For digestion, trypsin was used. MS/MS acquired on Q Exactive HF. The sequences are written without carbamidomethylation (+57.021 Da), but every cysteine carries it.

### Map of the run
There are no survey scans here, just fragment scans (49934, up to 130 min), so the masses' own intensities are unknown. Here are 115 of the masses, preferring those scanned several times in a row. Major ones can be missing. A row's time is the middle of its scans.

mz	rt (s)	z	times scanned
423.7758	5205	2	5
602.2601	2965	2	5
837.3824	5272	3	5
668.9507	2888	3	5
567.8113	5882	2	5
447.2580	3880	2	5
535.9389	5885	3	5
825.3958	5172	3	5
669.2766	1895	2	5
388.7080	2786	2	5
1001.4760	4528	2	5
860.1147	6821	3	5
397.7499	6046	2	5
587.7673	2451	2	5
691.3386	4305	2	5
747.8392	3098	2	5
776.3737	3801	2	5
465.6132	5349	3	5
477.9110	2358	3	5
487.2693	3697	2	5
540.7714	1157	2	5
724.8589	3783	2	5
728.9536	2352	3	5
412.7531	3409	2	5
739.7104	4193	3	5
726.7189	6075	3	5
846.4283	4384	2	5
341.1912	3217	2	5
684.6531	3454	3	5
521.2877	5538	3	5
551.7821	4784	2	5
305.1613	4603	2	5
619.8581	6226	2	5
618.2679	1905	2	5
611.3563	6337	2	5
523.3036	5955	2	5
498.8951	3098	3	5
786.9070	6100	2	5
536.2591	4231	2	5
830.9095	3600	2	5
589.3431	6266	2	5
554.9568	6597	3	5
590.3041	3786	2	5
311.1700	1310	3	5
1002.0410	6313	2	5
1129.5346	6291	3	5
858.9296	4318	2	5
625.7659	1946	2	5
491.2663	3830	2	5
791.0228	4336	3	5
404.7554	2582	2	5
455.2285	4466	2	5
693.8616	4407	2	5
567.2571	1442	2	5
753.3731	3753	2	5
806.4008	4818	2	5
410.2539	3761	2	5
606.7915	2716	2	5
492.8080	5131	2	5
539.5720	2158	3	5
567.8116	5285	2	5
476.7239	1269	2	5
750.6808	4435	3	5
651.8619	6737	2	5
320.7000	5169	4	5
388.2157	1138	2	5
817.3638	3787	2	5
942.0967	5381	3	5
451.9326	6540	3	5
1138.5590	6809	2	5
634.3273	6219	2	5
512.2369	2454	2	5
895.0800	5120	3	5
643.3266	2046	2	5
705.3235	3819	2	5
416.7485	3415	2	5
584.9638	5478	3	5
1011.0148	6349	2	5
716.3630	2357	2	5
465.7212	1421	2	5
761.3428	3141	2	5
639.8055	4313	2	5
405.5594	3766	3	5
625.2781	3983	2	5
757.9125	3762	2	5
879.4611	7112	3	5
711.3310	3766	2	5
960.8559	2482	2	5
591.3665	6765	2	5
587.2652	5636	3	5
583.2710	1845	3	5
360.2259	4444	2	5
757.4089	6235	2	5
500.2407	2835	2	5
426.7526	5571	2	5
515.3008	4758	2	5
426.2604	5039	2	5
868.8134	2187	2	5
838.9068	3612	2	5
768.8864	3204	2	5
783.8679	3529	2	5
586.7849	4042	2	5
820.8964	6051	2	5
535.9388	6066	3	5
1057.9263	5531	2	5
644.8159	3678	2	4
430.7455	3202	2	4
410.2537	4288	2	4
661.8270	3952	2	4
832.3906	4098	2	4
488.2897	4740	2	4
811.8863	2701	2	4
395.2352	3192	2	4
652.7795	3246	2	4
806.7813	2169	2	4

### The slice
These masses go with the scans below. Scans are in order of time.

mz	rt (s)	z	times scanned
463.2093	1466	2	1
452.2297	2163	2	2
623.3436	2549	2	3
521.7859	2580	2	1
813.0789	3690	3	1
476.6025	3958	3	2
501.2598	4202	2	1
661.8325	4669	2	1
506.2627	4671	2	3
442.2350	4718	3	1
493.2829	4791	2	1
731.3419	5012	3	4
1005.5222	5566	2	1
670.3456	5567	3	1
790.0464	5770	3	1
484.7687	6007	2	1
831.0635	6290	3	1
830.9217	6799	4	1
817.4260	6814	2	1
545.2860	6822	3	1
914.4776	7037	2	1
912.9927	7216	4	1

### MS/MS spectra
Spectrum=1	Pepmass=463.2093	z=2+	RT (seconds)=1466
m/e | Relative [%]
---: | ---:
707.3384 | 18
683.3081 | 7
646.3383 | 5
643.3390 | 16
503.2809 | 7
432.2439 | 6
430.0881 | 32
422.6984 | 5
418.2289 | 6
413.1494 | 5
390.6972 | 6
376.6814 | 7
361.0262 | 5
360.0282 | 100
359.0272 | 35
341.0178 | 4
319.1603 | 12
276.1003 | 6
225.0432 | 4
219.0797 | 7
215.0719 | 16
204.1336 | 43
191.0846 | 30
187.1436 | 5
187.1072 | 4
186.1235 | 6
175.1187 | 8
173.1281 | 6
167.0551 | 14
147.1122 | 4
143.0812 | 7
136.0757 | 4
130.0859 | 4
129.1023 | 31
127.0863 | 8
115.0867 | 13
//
First choice: M(+15.99)AGM(+15.99)AIDGK [firm]
Peak assignments: {"y1": 147.1122, "y2": 204.1336, "y3": 319.1603, "y4": 432.2439, "y5": 503.2809, "y7": 707.3384, "b2": 219.0797, "b3": 276.1003, "y1-18": 129.1023, "y1-17": 130.0859, "y2-18": 186.1235, "y2-17": 187.1072, "y7-64": 643.3390, "a2": 191.0846}

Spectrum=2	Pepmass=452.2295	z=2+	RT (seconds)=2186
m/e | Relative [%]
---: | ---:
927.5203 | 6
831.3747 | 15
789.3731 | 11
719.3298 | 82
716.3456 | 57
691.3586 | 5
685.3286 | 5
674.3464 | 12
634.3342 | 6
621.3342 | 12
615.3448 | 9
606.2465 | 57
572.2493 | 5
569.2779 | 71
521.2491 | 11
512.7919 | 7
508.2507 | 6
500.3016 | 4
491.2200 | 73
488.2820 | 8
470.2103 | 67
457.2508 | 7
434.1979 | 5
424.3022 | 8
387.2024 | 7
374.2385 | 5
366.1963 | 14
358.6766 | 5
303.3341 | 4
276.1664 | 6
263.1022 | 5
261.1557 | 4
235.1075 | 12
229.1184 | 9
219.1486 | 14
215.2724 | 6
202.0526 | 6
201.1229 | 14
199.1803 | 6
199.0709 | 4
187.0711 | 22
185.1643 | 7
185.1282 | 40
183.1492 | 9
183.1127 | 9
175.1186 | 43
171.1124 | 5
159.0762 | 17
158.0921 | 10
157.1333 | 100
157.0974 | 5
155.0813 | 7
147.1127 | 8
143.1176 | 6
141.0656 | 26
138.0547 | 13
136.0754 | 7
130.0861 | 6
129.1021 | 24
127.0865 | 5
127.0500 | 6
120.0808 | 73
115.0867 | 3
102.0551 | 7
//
First choice: AILDGSGDR [firm]
Peak assignments: {"y1": 175.1186, "y4": 434.1979, "y5": 491.2200, "y6": 606.2465, "y7": 719.3298, "b2": 185.1282, "y1-17": 158.0921, "a2": 157.1333}

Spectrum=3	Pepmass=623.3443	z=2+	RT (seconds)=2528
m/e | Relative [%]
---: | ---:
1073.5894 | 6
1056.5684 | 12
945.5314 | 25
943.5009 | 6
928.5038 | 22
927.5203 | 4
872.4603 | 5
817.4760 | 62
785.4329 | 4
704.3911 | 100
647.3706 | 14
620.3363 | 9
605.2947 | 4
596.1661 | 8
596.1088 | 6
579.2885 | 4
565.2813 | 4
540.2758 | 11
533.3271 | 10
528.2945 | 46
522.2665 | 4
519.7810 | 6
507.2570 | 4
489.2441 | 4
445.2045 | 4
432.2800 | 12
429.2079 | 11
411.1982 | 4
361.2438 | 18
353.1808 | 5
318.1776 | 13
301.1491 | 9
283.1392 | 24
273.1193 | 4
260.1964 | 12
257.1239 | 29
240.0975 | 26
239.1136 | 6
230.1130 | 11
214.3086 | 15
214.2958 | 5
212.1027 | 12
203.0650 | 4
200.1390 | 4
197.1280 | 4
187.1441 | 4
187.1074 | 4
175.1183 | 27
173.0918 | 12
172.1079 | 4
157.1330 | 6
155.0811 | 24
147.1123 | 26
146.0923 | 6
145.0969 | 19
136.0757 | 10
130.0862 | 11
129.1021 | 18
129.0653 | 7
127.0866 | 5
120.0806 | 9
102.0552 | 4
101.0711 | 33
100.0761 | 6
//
First choice: ATQQLGNTATIK [firm]
Peak assignments: {"y1": 147.1123, "y2": 260.1964, "y3": 361.2438, "y4": 432.2800, "y5": 533.3271, "y6": 647.3706, "y7": 704.3911, "y8": 817.4760, "y9": 945.5314, "y10": 1073.5894, "b2": 173.0918, "b3": 301.1491, "b4": 429.2079, "y1-18": 129.1021, "y1-17": 130.0862, "y9-18": 927.5203, "y9-17": 928.5038, "y10-17": 1056.5684, "y10-18^2+": 528.2945, "b2-18": 155.0811, "b3-18": 283.1392, "b4-18": 411.1982, "a2": 145.0969, "TQ-18 internal": 212.1027, "TQ internal": 230.1130, "QQ internal": 257.1239, "GNT internal": 273.1193, "Q immonium": 101.0711}

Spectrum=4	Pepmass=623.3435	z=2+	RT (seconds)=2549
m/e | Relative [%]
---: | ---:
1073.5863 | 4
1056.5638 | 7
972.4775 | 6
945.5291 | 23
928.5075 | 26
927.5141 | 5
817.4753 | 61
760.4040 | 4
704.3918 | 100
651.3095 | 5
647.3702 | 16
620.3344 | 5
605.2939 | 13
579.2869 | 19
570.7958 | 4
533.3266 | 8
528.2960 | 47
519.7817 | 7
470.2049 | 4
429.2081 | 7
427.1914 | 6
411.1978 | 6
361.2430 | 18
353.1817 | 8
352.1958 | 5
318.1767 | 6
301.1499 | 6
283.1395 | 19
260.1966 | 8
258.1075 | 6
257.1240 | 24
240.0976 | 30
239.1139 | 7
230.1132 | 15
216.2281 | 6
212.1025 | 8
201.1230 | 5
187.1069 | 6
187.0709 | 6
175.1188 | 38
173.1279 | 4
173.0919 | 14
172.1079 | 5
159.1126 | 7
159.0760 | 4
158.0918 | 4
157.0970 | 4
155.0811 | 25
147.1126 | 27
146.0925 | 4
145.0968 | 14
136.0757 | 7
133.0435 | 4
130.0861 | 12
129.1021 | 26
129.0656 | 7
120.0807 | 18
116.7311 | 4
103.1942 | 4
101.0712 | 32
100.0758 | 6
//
The same precursor as scan 3 and at about the same time. Recurring here: that scan's y2, y3, y5, y6, y7, y8, y9 and y10.
First choice: ATQQLGNTATIK [firm]
Peak assignments: {"y1": 147.1126, "y2": 260.1966, "y3": 361.2430, "y5": 533.3266, "y6": 647.3702, "y7": 704.3918, "y8": 817.4753, "y9": 945.5291, "y10": 1073.5863, "b2": 173.0919, "b3": 301.1499, "b4": 429.2081, "y1-18": 129.1021, "y1-17": 130.0861, "y9-18": 927.5141, "y9-17": 928.5075, "y10-17": 1056.5638, "y10-18^2+": 528.2960, "b2-18": 155.0811, "b3-18": 283.1395, "b4-18": 411.1978, "a2": 145.0968, "TQ-18 internal": 212.1025, "TQ internal": 230.1132, "QQ internal": 257.1240, "Q immonium": 101.0712}

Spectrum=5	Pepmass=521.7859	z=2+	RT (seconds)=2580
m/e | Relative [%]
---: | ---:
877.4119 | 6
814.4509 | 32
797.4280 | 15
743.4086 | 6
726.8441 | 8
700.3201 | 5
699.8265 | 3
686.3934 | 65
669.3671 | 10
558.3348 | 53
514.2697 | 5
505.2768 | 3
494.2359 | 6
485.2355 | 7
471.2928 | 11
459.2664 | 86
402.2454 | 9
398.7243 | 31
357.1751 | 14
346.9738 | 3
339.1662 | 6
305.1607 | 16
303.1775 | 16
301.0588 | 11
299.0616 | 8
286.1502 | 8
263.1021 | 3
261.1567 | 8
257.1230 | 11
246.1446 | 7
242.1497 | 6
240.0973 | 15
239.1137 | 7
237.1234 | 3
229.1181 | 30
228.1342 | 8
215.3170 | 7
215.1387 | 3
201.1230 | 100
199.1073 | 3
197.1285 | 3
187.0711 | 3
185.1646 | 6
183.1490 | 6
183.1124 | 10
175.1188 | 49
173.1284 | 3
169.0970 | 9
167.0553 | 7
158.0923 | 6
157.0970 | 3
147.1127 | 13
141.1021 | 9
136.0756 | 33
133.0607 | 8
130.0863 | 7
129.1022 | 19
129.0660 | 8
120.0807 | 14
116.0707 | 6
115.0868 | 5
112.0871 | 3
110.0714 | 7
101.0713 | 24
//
First choice: DLQQVGVQR [firm]
Peak assignments: {"y1": 175.1188, "y2": 303.1775, "y3": 402.2454, "y4": 459.2664, "y5": 558.3348, "y6": 686.3934, "y7": 814.4509, "b2": 229.1181, "b3": 357.1751, "b4": 485.2355, "y1-17": 158.0923, "y2-17": 286.1502, "y6-17": 669.3671, "y7-17": 797.4280, "b3-18": 339.1662, "a2": 201.1230, "VG-28 internal": 129.1022, "VG internal": 157.0970, "QV internal": 228.1342, "LQ internal": 242.1497, "QQ internal": 257.1230, "Q immonium": 101.0713, "R-17 immonium": 112.0871}

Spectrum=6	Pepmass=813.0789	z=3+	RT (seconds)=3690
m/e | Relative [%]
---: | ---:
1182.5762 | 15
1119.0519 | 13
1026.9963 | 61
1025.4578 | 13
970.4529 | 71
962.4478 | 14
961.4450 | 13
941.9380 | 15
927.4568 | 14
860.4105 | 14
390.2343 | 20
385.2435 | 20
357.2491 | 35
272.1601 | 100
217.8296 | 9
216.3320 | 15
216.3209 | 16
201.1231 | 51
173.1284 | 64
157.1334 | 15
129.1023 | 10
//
First choice: TVAIIGYGSQGHAHAQNLNDSGVK [good]
Peak assignments: {"y4": 390.2343, "y11": 1182.5762, "y17^2+": 860.4105, "y18^2+": 941.9380, "y19^2+": 970.4529, "y20^2+": 1026.9963, "y22^2+": 1119.0519, "b2": 201.1231, "b3": 272.1601, "b4": 385.2435, "y1-18": 129.1023, "y19-18^2+": 961.4450, "a2": 173.1284, "a4": 357.2491}

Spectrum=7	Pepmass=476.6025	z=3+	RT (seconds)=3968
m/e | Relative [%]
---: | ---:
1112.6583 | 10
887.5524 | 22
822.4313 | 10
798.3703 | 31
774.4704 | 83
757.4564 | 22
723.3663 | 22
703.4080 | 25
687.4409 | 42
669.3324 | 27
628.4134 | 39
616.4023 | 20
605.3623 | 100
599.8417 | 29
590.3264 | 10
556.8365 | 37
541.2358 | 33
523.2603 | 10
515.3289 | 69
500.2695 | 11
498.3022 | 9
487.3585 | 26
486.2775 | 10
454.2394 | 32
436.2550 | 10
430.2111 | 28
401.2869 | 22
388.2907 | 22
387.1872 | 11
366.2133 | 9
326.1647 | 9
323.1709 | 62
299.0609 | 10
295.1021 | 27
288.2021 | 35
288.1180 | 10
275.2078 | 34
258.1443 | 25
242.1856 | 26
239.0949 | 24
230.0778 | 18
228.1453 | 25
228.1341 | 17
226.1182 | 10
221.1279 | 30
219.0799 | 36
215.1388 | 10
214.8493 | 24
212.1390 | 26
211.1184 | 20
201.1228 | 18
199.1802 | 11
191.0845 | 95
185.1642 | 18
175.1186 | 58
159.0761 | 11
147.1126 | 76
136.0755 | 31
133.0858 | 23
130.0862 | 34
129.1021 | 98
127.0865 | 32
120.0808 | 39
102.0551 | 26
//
First choice: M(+15.99)APPQISAEVLKK [firm]
Peak assignments: {"y1": 147.1126, "y2": 275.2078, "y3": 388.2907, "y4": 487.3585, "y5": 616.4023, "y6": 687.4409, "y7": 774.4704, "y8": 887.5524, "y10": 1112.6583, "y10^2+": 556.8365, "y11^2+": 605.3623, "b2": 219.0799, "y1-18": 129.1021, "y1-17": 130.0862, "b6-64": 590.3264, "a2": 191.0845, "SAE internal": 288.1180, "PPQ internal": 323.1709, "SAEV internal": 387.1872, "PPQI internal": 436.2550, "E immonium": 102.0551}

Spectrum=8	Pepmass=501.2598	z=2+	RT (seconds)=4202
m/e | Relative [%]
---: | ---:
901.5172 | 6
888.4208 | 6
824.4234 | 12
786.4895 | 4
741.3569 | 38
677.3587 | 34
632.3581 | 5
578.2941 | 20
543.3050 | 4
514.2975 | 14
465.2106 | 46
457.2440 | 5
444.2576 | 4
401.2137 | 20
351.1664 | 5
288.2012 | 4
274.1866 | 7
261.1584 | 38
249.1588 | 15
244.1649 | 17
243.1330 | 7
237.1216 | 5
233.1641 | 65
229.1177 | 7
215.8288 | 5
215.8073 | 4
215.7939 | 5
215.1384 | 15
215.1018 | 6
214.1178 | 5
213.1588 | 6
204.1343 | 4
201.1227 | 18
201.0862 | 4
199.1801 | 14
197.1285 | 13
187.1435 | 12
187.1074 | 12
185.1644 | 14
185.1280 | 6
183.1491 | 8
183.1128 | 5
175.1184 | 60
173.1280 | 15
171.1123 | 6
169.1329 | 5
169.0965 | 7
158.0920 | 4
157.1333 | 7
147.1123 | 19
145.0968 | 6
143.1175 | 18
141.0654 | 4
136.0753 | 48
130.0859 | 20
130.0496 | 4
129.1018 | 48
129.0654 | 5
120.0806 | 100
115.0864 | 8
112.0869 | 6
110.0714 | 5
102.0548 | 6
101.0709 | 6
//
First choice: IFYIGGM(+15.99)GK [firm]
Peak assignments: {"y1": 147.1123, "y2": 204.1343, "y3": 351.1664, "y5": 465.2106, "y6": 578.2941, "y7": 741.3569, "y8": 888.4208, "b2": 261.1584, "y1-18": 129.1018, "y1-17": 130.0859, "y2-17": 187.1074, "y5-64": 401.2137, "y6-64": 514.2975, "y7-64": 677.3587, "y8-64": 824.4234, "a2": 233.1641, "IG-28 internal": 143.1175, "IG internal": 171.1123, "F immonium": 120.0806, "Y immonium": 136.0753}

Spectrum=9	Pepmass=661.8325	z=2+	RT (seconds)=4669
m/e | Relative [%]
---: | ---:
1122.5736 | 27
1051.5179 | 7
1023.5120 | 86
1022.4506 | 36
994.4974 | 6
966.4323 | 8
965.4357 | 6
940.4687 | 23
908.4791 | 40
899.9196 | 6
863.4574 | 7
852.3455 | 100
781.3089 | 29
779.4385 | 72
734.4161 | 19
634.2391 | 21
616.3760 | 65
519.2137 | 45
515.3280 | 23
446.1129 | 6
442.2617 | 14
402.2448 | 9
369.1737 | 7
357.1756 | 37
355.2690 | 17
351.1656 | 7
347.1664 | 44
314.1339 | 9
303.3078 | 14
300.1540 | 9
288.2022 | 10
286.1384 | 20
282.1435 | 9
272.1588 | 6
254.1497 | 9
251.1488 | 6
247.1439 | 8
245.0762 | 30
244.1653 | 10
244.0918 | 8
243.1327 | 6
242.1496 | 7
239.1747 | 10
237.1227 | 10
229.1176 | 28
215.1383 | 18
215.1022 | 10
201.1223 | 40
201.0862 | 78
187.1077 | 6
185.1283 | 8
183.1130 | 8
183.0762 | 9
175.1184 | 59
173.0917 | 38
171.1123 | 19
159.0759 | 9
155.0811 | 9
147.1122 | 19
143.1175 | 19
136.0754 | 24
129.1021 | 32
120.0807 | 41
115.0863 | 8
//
First choice: EAVDEYTLNIR [firm]
Peak assignments: {"y1": 175.1184, "y2": 288.2022, "y3": 402.2448, "y4": 515.3280, "y5": 616.3760, "y6": 779.4385, "y7": 908.4791, "y8": 1023.5120, "y9": 1122.5736, "b2": 201.0862, "b3": 300.1540, "b2-18": 183.0762, "b3-18": 282.1435, "a2": 173.0917, "a3": 272.1588, "AVD internal": 286.1384, "TLNI internal": 442.2617, "Y immonium": 136.0754}

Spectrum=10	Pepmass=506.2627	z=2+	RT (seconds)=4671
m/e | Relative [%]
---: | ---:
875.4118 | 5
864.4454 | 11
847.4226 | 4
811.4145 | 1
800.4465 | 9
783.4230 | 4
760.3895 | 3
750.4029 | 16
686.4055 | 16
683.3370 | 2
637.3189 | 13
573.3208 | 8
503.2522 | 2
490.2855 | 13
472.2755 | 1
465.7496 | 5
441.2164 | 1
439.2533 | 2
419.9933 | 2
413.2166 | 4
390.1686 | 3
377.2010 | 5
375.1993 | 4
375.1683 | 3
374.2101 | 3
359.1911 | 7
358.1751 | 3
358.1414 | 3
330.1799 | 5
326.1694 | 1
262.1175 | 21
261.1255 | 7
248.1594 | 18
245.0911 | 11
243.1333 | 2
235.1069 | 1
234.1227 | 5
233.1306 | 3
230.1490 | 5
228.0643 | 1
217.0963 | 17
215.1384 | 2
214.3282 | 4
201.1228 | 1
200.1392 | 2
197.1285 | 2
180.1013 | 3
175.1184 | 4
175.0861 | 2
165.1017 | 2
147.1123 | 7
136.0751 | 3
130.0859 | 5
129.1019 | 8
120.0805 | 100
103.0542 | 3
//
First choice: FNLM(+15.99)LETK [firm]
Peak assignments: {"y1": 147.1123, "y2": 248.1594, "y3": 377.2010, "y4": 490.2855, "y5": 637.3189, "y6": 750.4029, "y7": 864.4454, "b2": 262.1175, "b3": 375.1993, "y1-18": 129.1019, "y1-17": 130.0859, "y2-18": 230.1490, "y3-18": 359.1911, "y4-18": 472.2755, "y5-64": 573.3208, "y6-64": 686.4055, "y7-64": 800.4465, "y7-17": 847.4226, "b2-17": 245.0911, "b3-17": 358.1751, "a2": 234.1227, "LE-28 internal": 215.1384, "LM(+15.99)-28 internal": 233.1306, "LE internal": 243.1333, "LM(+15.99) internal": 261.1255, "LM(+15.99)L internal": 374.2101, "NLM(+15.99) internal": 375.1683, "M(+15.99)LE internal": 390.1686, "LM(+15.99)LE internal": 503.2522, "F immonium": 120.0805}

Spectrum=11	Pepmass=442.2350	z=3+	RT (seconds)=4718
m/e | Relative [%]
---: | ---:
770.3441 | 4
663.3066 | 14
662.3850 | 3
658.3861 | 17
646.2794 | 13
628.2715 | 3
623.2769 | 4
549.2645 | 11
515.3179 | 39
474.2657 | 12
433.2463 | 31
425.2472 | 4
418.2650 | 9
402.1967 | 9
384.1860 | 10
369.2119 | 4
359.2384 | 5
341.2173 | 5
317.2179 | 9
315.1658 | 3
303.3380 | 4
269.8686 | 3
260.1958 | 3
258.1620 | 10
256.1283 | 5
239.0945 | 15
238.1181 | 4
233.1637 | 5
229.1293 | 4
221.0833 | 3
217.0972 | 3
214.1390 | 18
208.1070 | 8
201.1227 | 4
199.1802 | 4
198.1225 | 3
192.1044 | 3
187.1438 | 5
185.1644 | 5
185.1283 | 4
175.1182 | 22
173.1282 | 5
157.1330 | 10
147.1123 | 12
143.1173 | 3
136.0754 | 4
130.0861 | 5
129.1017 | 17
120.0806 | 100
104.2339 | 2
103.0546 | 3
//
First choice: KGESFNFPTGIK [firm]
Peak assignments: {"y1": 147.1123, "y2": 260.1958, "y3": 317.2179, "y4": 418.2650, "y5": 515.3179, "y5^2+": 258.1620, "y6": 662.3850, "b3": 315.1658, "b4": 402.1967, "b5": 549.2645, "b6": 663.3066, "y1-18": 129.1017, "y1-17": 130.0861, "y4-17^2+": 201.1227, "b4-18": 384.1860, "b6-17": 646.2794, "PTG-18 internal": 238.1181, "PTG internal": 256.1283, "PTGI internal": 369.2119, "F immonium": 120.0806}

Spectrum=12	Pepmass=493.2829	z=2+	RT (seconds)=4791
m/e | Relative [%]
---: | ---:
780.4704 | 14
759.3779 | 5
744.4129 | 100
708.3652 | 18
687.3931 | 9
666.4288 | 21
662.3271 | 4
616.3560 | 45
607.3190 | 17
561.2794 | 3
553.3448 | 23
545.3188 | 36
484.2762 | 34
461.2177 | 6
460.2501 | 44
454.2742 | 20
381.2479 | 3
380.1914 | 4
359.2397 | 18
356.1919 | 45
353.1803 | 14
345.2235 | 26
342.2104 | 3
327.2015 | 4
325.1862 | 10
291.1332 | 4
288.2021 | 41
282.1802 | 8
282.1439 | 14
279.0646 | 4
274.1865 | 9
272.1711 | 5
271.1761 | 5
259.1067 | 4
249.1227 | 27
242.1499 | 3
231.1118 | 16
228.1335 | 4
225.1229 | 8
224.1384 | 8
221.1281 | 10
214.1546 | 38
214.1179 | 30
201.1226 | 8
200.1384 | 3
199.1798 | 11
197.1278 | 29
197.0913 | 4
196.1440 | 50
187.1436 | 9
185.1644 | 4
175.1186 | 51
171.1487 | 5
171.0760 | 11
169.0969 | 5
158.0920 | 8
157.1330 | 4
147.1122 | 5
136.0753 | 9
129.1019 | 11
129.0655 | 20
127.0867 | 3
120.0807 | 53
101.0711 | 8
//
First choice: QIGAAWAIR [firm]
Peak assignments: {"y1": 175.1186, "y2": 288.2021, "y3": 359.2397, "y4": 545.3188, "y5": 616.3560, "y6": 687.3931, "y7": 744.4129, "b2": 242.1499, "y1-17": 158.0920, "y3-17": 342.2104, "b2-18": 224.1384, "b2-17": 225.1229, "b3-17": 282.1439, "b4-17": 353.1803, "a1": 101.0711, "a2": 214.1546, "a3": 271.1761, "parent-18^2+": 484.2762, "GA internal": 129.0655}

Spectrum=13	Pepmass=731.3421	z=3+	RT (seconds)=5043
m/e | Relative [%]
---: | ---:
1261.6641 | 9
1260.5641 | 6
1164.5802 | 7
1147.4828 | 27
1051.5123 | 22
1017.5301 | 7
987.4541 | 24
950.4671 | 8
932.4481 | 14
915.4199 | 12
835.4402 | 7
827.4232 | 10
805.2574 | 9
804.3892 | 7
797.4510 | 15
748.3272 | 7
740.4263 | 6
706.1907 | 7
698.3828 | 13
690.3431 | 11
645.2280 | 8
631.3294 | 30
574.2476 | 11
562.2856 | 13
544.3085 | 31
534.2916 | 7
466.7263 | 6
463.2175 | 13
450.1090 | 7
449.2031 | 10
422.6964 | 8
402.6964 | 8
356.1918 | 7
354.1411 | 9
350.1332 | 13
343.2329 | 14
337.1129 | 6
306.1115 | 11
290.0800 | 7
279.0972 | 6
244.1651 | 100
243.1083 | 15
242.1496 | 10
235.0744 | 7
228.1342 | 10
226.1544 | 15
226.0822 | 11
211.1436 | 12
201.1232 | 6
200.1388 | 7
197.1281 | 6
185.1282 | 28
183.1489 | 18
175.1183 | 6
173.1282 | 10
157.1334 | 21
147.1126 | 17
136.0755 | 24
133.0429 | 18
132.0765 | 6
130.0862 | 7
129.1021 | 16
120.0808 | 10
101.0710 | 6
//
First choice: unknown

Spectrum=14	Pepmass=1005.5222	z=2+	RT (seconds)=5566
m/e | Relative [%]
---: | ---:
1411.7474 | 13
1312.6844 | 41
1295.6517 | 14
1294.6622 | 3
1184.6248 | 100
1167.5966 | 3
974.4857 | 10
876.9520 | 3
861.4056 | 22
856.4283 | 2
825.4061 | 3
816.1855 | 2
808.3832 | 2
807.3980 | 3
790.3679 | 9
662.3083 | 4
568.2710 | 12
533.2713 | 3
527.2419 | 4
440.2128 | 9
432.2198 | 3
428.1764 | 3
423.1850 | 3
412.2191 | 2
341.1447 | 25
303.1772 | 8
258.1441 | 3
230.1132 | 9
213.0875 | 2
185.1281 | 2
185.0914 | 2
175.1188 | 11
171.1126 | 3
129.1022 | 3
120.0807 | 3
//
First choice: GLSPDQVQPLLAQETEQR via the M+1 peak [firm]
Peak assignments: {"y1": 175.1188, "y2": 303.1772, "y3": 432.2198, "y4": 533.2713, "y5": 662.3083, "y6": 790.3679, "y7": 861.4056, "y8": 974.4857, "y10": 1184.6248, "y11": 1312.6844, "y12": 1411.7474, "b2": 171.1126, "b3": 258.1441, "b8": 825.4061, "y10-17": 1167.5966, "y11-18": 1294.6622, "y11-17": 1295.6517, "b8-18": 807.3980, "b8-17": 808.3832, "SP internal": 185.0914, "LA internal": 185.1281, "PD internal": 213.0875, "PDQ internal": 341.1447, "SPDQ internal": 428.1764, "PDQV internal": 440.2128, "PDQVQ internal": 568.2710}

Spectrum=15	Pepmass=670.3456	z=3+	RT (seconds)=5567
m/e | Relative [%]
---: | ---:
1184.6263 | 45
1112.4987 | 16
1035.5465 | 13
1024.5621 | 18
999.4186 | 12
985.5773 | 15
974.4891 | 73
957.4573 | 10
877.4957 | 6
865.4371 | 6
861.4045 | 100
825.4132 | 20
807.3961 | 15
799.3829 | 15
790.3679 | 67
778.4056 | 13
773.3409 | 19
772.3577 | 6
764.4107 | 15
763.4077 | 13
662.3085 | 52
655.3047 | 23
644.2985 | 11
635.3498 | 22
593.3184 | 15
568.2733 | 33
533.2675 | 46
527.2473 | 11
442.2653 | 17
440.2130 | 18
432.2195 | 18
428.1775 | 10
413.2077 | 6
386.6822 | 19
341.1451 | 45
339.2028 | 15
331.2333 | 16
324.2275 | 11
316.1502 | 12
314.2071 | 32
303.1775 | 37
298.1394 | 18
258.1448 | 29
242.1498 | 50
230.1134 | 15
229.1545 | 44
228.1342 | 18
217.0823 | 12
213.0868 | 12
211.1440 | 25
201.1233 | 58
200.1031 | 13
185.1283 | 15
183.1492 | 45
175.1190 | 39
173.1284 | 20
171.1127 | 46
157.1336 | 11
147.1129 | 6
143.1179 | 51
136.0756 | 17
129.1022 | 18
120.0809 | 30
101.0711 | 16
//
First choice: GLSPDQVQPLLAQETEQR [firm]
Peak assignments: {"y1": 175.1190, "y2": 303.1775, "y3": 432.2195, "y4": 533.2675, "y5": 662.3085, "y6": 790.3679, "y7": 861.4045, "y8": 974.4891, "y10": 1184.6263, "b2": 171.1127, "b3": 258.1448, "b8": 825.4132, "b10": 1035.5465, "y5-18": 644.2985, "y6-18": 772.3577, "y6-17": 773.3409, "y6-18^2+": 386.6822, "y8-17": 957.4573, "b8-18": 807.3961, "a2": 143.1179, "LA-28 internal": 157.1336, "LS-28 internal": 173.1284, "PL-28 internal": 183.1492, "LA internal": 185.1283, "AQ internal": 200.1031, "LS internal": 201.1233, "PL internal": 211.1440, "PD internal": 213.0868, "QV internal": 228.1342, "PLL internal": 324.2275, "QPL internal": 339.2028, "PDQ internal": 341.1451, "SPDQ internal": 428.1775, "PDQV internal": 440.2130, "PDQVQ internal": 568.2733, "Q immonium": 101.0711}

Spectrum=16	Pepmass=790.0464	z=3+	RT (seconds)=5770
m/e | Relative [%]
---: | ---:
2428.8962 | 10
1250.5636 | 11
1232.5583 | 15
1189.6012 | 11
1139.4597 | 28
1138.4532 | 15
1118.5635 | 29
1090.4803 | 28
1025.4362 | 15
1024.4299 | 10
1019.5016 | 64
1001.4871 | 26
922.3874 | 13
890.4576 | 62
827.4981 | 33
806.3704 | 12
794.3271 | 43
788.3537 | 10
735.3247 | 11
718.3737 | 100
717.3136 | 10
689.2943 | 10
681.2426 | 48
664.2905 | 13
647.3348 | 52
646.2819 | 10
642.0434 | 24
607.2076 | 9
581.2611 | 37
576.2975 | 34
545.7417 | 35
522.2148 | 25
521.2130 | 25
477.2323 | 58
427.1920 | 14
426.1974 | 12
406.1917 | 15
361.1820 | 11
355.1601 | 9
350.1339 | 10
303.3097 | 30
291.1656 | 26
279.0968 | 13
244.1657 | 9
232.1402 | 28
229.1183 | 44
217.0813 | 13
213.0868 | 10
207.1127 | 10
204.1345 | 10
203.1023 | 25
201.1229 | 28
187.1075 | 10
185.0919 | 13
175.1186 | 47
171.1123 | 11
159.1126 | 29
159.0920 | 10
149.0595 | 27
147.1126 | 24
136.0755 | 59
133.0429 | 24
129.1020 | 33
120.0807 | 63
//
First choice: TTGFDAAAATGGSAAVETAAAVADSGK [firm]
Peak assignments: {"y1": 147.1126, "y2": 204.1345, "y3": 291.1656, "y4": 406.1917, "y5": 477.2323, "y6": 576.2975, "y7": 647.3348, "y8": 718.3737, "y10": 890.4576, "y11": 1019.5016, "y12": 1118.5635, "y13": 1189.6012, "b2": 203.1023, "b5": 522.2148, "b7": 664.2905, "b8": 735.3247, "b9": 806.3704, "b15": 1250.5636, "y1-18": 129.1020, "y2-17": 187.1075, "y11-18": 1001.4871, "b2-18": 185.0919, "b7-18": 646.2819, "b8-18": 717.3136, "b9-18": 788.3537, "b13-18": 1090.4803, "b15-18": 1232.5583, "AV internal": 171.1123, "VE-28 internal": 201.1229, "VE internal": 229.1183, "F immonium": 120.0807}

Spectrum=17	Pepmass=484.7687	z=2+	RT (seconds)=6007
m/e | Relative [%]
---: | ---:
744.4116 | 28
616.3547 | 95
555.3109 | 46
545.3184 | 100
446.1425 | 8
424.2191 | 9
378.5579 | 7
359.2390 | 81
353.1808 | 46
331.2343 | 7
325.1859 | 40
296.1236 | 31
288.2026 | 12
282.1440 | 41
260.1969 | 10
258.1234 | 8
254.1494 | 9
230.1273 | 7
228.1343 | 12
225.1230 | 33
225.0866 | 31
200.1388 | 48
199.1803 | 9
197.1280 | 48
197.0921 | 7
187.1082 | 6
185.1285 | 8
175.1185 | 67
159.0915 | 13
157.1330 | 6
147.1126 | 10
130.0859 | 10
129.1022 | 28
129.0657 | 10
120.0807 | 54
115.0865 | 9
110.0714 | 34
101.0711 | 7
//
Relative to scan 12, the neutral mass is about 17.03 Da lighter. Recurring here: that scan's y1, y2, y3, y4, y5 and y7. Moved by the same mass: that scan's b2 to 225.1230.
First choice: (-17.03)-QIGAAWAIR [firm]
Peak assignments: {"y1": 175.1185, "y2": 288.2026, "y3": 359.2390, "y4": 545.3184, "y5": 616.3547, "y7": 744.4116, "b2": 225.1230, "b3": 282.1440, "b4": 353.1808, "b5": 424.2191, "a2": 197.1280, "a3": 254.1494, "a4": 325.1859, "GA internal": 129.0657, "AI-28 internal": 157.1330, "AI internal": 185.1285, "AW-28 internal": 230.1273, "AW internal": 258.1234, "Q immonium": 101.0711, "W immonium": 159.0915}

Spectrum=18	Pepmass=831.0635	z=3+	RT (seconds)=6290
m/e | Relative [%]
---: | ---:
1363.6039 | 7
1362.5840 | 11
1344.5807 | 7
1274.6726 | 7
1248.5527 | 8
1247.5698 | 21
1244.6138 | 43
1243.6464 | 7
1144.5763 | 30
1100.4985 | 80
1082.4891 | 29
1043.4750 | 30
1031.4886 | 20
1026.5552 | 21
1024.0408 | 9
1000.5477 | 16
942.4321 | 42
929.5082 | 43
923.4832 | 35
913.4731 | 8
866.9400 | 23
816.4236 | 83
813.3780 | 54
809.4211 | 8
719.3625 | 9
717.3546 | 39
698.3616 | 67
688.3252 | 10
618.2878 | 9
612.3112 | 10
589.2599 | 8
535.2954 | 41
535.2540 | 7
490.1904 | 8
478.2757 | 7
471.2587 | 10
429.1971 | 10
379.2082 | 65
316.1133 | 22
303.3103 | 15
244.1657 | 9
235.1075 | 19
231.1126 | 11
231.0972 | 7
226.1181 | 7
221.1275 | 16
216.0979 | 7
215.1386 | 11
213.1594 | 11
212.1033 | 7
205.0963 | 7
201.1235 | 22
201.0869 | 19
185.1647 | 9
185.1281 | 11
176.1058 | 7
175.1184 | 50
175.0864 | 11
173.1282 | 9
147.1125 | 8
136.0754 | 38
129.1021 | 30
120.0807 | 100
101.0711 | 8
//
First choice: KPDNYVVLAEDFGTEDYGVGFR [firm]
Peak assignments: {"y1": 175.1184, "y3": 379.2082, "y4": 478.2757, "y5": 535.2954, "y6": 698.3616, "y8": 942.4321, "y9": 1043.4750, "y10": 1100.4985, "y11": 1247.5698, "y12": 1362.5840, "b5": 618.2878, "b6": 717.3546, "b7": 816.4236, "b8": 929.5082, "b9": 1000.5477, "b11": 1244.6138, "y10-18": 1082.4891, "y12-18": 1344.5807, "LA internal": 185.1281, "VL-28 internal": 185.1647, "AE internal": 201.0869, "FG internal": 205.0963, "VL internal": 213.1594, "TE internal": 231.0972, "AED internal": 316.1133, "LAED internal": 429.1971, "PDNY internal": 490.1904, "PDNYV internal": 589.2599, "PDNYVV internal": 688.3252, "F immonium": 120.0807, "Y immonium": 136.0754}

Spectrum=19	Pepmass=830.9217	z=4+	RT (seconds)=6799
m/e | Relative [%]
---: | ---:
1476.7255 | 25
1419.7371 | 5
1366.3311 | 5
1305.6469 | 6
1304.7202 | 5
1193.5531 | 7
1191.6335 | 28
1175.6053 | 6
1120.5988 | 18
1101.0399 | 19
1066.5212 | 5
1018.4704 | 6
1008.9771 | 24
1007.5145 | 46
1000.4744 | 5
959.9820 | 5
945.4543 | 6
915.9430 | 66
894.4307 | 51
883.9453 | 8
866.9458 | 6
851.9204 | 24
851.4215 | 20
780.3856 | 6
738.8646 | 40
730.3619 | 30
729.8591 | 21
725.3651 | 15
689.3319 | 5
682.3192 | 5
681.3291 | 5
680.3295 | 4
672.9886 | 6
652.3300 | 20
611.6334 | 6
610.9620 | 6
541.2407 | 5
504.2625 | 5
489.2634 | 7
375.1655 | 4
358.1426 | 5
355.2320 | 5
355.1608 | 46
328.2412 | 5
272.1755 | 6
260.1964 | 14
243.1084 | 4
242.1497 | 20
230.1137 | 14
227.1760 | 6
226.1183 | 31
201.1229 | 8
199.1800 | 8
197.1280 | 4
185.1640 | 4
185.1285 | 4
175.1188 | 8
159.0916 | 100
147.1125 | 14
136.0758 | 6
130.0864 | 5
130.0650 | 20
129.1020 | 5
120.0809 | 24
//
First choice: IPNTHLVM(+15.99)HGSSSVPQEWLAIINQYGGDIK [good]
Peak assignments: {"y1": 147.1125, "y2": 260.1964, "y5": 489.2634, "y6": 652.3300, "y7": 780.3856, "y8": 894.4307, "y9": 1007.5145, "y9^2+": 504.2625, "y10": 1120.5988, "y11": 1191.6335, "y12": 1304.7202, "b13^2+": 689.3319, "b14": 1476.7255, "b14^2+": 738.8646, "b16^2+": 851.4215, "b17^2+": 915.9430, "b17^3+": 610.9620, "b18^2+": 1008.9771, "b18^3+": 672.9886, "b20^2+": 1101.0399, "y1-18": 129.1020, "y1-17": 130.0864, "b13-18^2+": 680.3295, "b14-18^2+": 729.8591, "b18-17^2+": 1000.4744, "LA internal": 185.1285, "VP internal": 197.1280, "II-28 internal": 199.1800, "PQ internal": 226.1183, "II internal": 227.1760, "NQ internal": 243.1084, "PQE internal": 355.1608, "PQEW internal": 541.2407, "PQEWLA internal": 725.3651, "Y immonium": 136.0758, "W immonium": 159.0916, "b14-18^2+ iso1": 730.3619, "b16^2+ iso1": 851.9204}

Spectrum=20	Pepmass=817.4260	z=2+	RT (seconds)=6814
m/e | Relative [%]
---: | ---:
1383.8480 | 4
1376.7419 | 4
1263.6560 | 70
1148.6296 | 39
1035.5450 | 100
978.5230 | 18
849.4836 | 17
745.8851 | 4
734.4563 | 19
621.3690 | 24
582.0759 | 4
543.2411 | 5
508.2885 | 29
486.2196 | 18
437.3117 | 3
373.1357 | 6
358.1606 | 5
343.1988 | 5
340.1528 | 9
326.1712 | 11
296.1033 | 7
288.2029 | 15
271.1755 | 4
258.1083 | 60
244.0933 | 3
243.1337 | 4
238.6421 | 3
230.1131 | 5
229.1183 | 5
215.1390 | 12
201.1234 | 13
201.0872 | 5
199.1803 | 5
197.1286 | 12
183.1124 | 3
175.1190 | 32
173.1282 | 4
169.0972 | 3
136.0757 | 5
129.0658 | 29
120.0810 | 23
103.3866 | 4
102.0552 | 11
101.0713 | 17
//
First choice: GAEIDLGEDIIGYLR [firm]
Peak assignments: {"y1": 175.1190, "y2": 288.2029, "y4": 508.2885, "y5": 621.3690, "y6": 734.4563, "y7": 849.4836, "y8": 978.5230, "y9": 1035.5450, "y10": 1148.6296, "y11": 1263.6560, "y12": 1376.7419, "b2": 129.0658, "b3": 258.1083, "b5": 486.2196, "y2-17": 271.1755, "a2": 101.0713, "a3": 230.1131, "AE internal": 201.0872, "ID-28 internal": 201.1234, "EI-28 internal": 215.1390, "ID internal": 229.1183, "EI internal": 243.1337, "EID-18 internal": 340.1528, "EID internal": 358.1606, "E immonium": 102.0552, "Y immonium": 136.0757}

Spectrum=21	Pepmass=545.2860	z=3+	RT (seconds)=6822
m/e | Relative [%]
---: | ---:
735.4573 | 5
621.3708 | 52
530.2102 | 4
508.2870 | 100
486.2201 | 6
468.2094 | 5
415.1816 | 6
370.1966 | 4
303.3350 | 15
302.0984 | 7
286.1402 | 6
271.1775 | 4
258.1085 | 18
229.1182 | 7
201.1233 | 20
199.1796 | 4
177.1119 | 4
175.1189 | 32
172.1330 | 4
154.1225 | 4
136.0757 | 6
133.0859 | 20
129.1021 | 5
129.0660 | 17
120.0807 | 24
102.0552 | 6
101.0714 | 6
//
Same neutral mass as scan 20, at another charge and at about the same time. Shared peaks include that scan's b2, b3, b5, y1, y4 and y5.
First choice: GAEIDLGEDIIGYLR [good]
Peak assignments: {"y1": 175.1189, "y4": 508.2870, "y5": 621.3708, "b2": 129.0660, "b3": 258.1085, "b5": 486.2201, "y2-17": 271.1775, "b5-18": 468.2094, "a2": 101.0714, "ID-28 internal": 201.1233, "ID internal": 229.1182, "DLG internal": 286.1402, "GED internal": 302.0984, "DLGE internal": 415.1816, "E immonium": 102.0552, "Y immonium": 136.0757}

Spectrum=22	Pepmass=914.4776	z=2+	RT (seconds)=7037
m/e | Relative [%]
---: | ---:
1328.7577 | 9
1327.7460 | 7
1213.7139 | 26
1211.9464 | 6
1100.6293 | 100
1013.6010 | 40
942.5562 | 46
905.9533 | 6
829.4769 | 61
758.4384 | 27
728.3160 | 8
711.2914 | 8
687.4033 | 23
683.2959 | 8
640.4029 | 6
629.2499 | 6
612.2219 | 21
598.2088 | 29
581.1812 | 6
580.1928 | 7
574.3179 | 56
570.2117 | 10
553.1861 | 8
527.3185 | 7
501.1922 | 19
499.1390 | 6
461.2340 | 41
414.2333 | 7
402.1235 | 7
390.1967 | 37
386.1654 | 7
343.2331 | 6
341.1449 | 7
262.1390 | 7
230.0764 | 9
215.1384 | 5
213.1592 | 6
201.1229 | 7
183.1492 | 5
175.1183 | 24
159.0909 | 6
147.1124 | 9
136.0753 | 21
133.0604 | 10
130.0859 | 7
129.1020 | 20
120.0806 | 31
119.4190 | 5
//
First choice: VGDNDNLSALAAILAGADK [firm]
Peak assignments: {"y1": 147.1124, "y2": 262.1390, "y4": 390.1967, "y5": 461.2340, "y6": 574.3179, "y7": 687.4033, "y8": 758.4384, "y9": 829.4769, "y10": 942.5562, "y11": 1013.6010, "y12": 1100.6293, "y13": 1213.7139, "y14": 1327.7460, "b4": 386.1654, "b5": 501.1922, "b7": 728.3160, "y1-17": 130.0859, "b6-17": 598.2088, "b7-17": 711.2914, "a2": 129.1020, "parent-17^2+": 905.9533, "LS internal": 201.1229, "DN internal": 230.0764, "GDND internal": 402.1235, "y14 iso1": 1328.7577}

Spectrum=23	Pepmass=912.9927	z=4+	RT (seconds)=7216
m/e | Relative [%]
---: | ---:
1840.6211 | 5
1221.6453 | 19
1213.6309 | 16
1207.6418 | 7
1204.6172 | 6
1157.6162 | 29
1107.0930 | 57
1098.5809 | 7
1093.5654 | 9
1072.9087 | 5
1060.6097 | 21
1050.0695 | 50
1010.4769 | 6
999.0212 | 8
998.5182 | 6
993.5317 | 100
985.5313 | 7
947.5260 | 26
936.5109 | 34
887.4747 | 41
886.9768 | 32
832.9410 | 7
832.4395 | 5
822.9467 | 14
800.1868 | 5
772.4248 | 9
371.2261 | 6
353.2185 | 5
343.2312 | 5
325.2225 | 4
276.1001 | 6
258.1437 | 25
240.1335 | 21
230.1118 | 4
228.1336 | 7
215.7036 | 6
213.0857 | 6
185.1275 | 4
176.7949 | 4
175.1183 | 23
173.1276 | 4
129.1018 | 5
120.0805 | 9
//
First choice: VGTLPSHLAALM(+15.99)QTNINVQTLLTEAILTENRDR [good]
Peak assignments: {"y1": 175.1183, "y13^2+": 772.4248, "y14^2+": 822.9467, "y15^2+": 886.9768, "y16^2+": 936.5109, "y17^2+": 993.5317, "y18^2+": 1050.0695, "y19^2+": 1107.0930, "y20^2+": 1157.6162, "y21^2+": 1221.6453, "y29^3+": 1093.5654, "b3": 258.1437, "b4": 371.2261, "b10": 947.5260, "b11": 1060.6097, "b12": 1207.6418, "b16^2+": 832.4395, "y19-17^2+": 1098.5809, "b3-18": 240.1335, "b4-18": 353.2185, "a2": 129.1018, "a4": 343.2312, "LA internal": 185.1275, "NI internal": 228.1336, "QT internal": 230.1118, "M(+15.99)Q internal": 276.1001, "b16^2+ iso1": 832.9410, "y15^2+ iso1": 887.4747}

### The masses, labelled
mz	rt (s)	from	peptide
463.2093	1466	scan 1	M(+15.99)AGM(+15.99)AIDGK
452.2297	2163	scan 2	AILDGSGDR
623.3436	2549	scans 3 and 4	ATQQLGNTATIK
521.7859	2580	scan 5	DLQQVGVQR
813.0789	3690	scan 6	TVAIIGYGSQGHAHAQNLNDSGVK
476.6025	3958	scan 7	M(+15.99)APPQISAEVLKK
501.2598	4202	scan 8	IFYIGGM(+15.99)GK
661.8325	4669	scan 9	EAVDEYTLNIR
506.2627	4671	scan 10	FNLM(+15.99)LETK
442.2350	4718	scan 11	KGESFNFPTGIK
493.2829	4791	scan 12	QIGAAWAIR
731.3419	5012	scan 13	no label
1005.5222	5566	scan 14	GLSPDQVQPLLAQETEQR via the M+1 peak
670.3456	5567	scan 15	GLSPDQVQPLLAQETEQR
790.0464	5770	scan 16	TTGFDAAAATGGSAAVETAAAVADSGK
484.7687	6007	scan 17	(-17.03)-QIGAAWAIR
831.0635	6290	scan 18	KPDNYVVLAEDFGTEDYGVGFR
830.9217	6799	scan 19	IPNTHLVM(+15.99)HGSSSVPQEWLAIINQYGGDIK
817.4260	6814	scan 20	GAEIDLGEDIIGYLR
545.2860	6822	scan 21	GAEIDLGEDIIGYLR
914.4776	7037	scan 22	VGDNDNLSALAAILAGADK
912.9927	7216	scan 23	VGTLPSHLAALM(+15.99)QTNINVQTLLTEAILTENRDR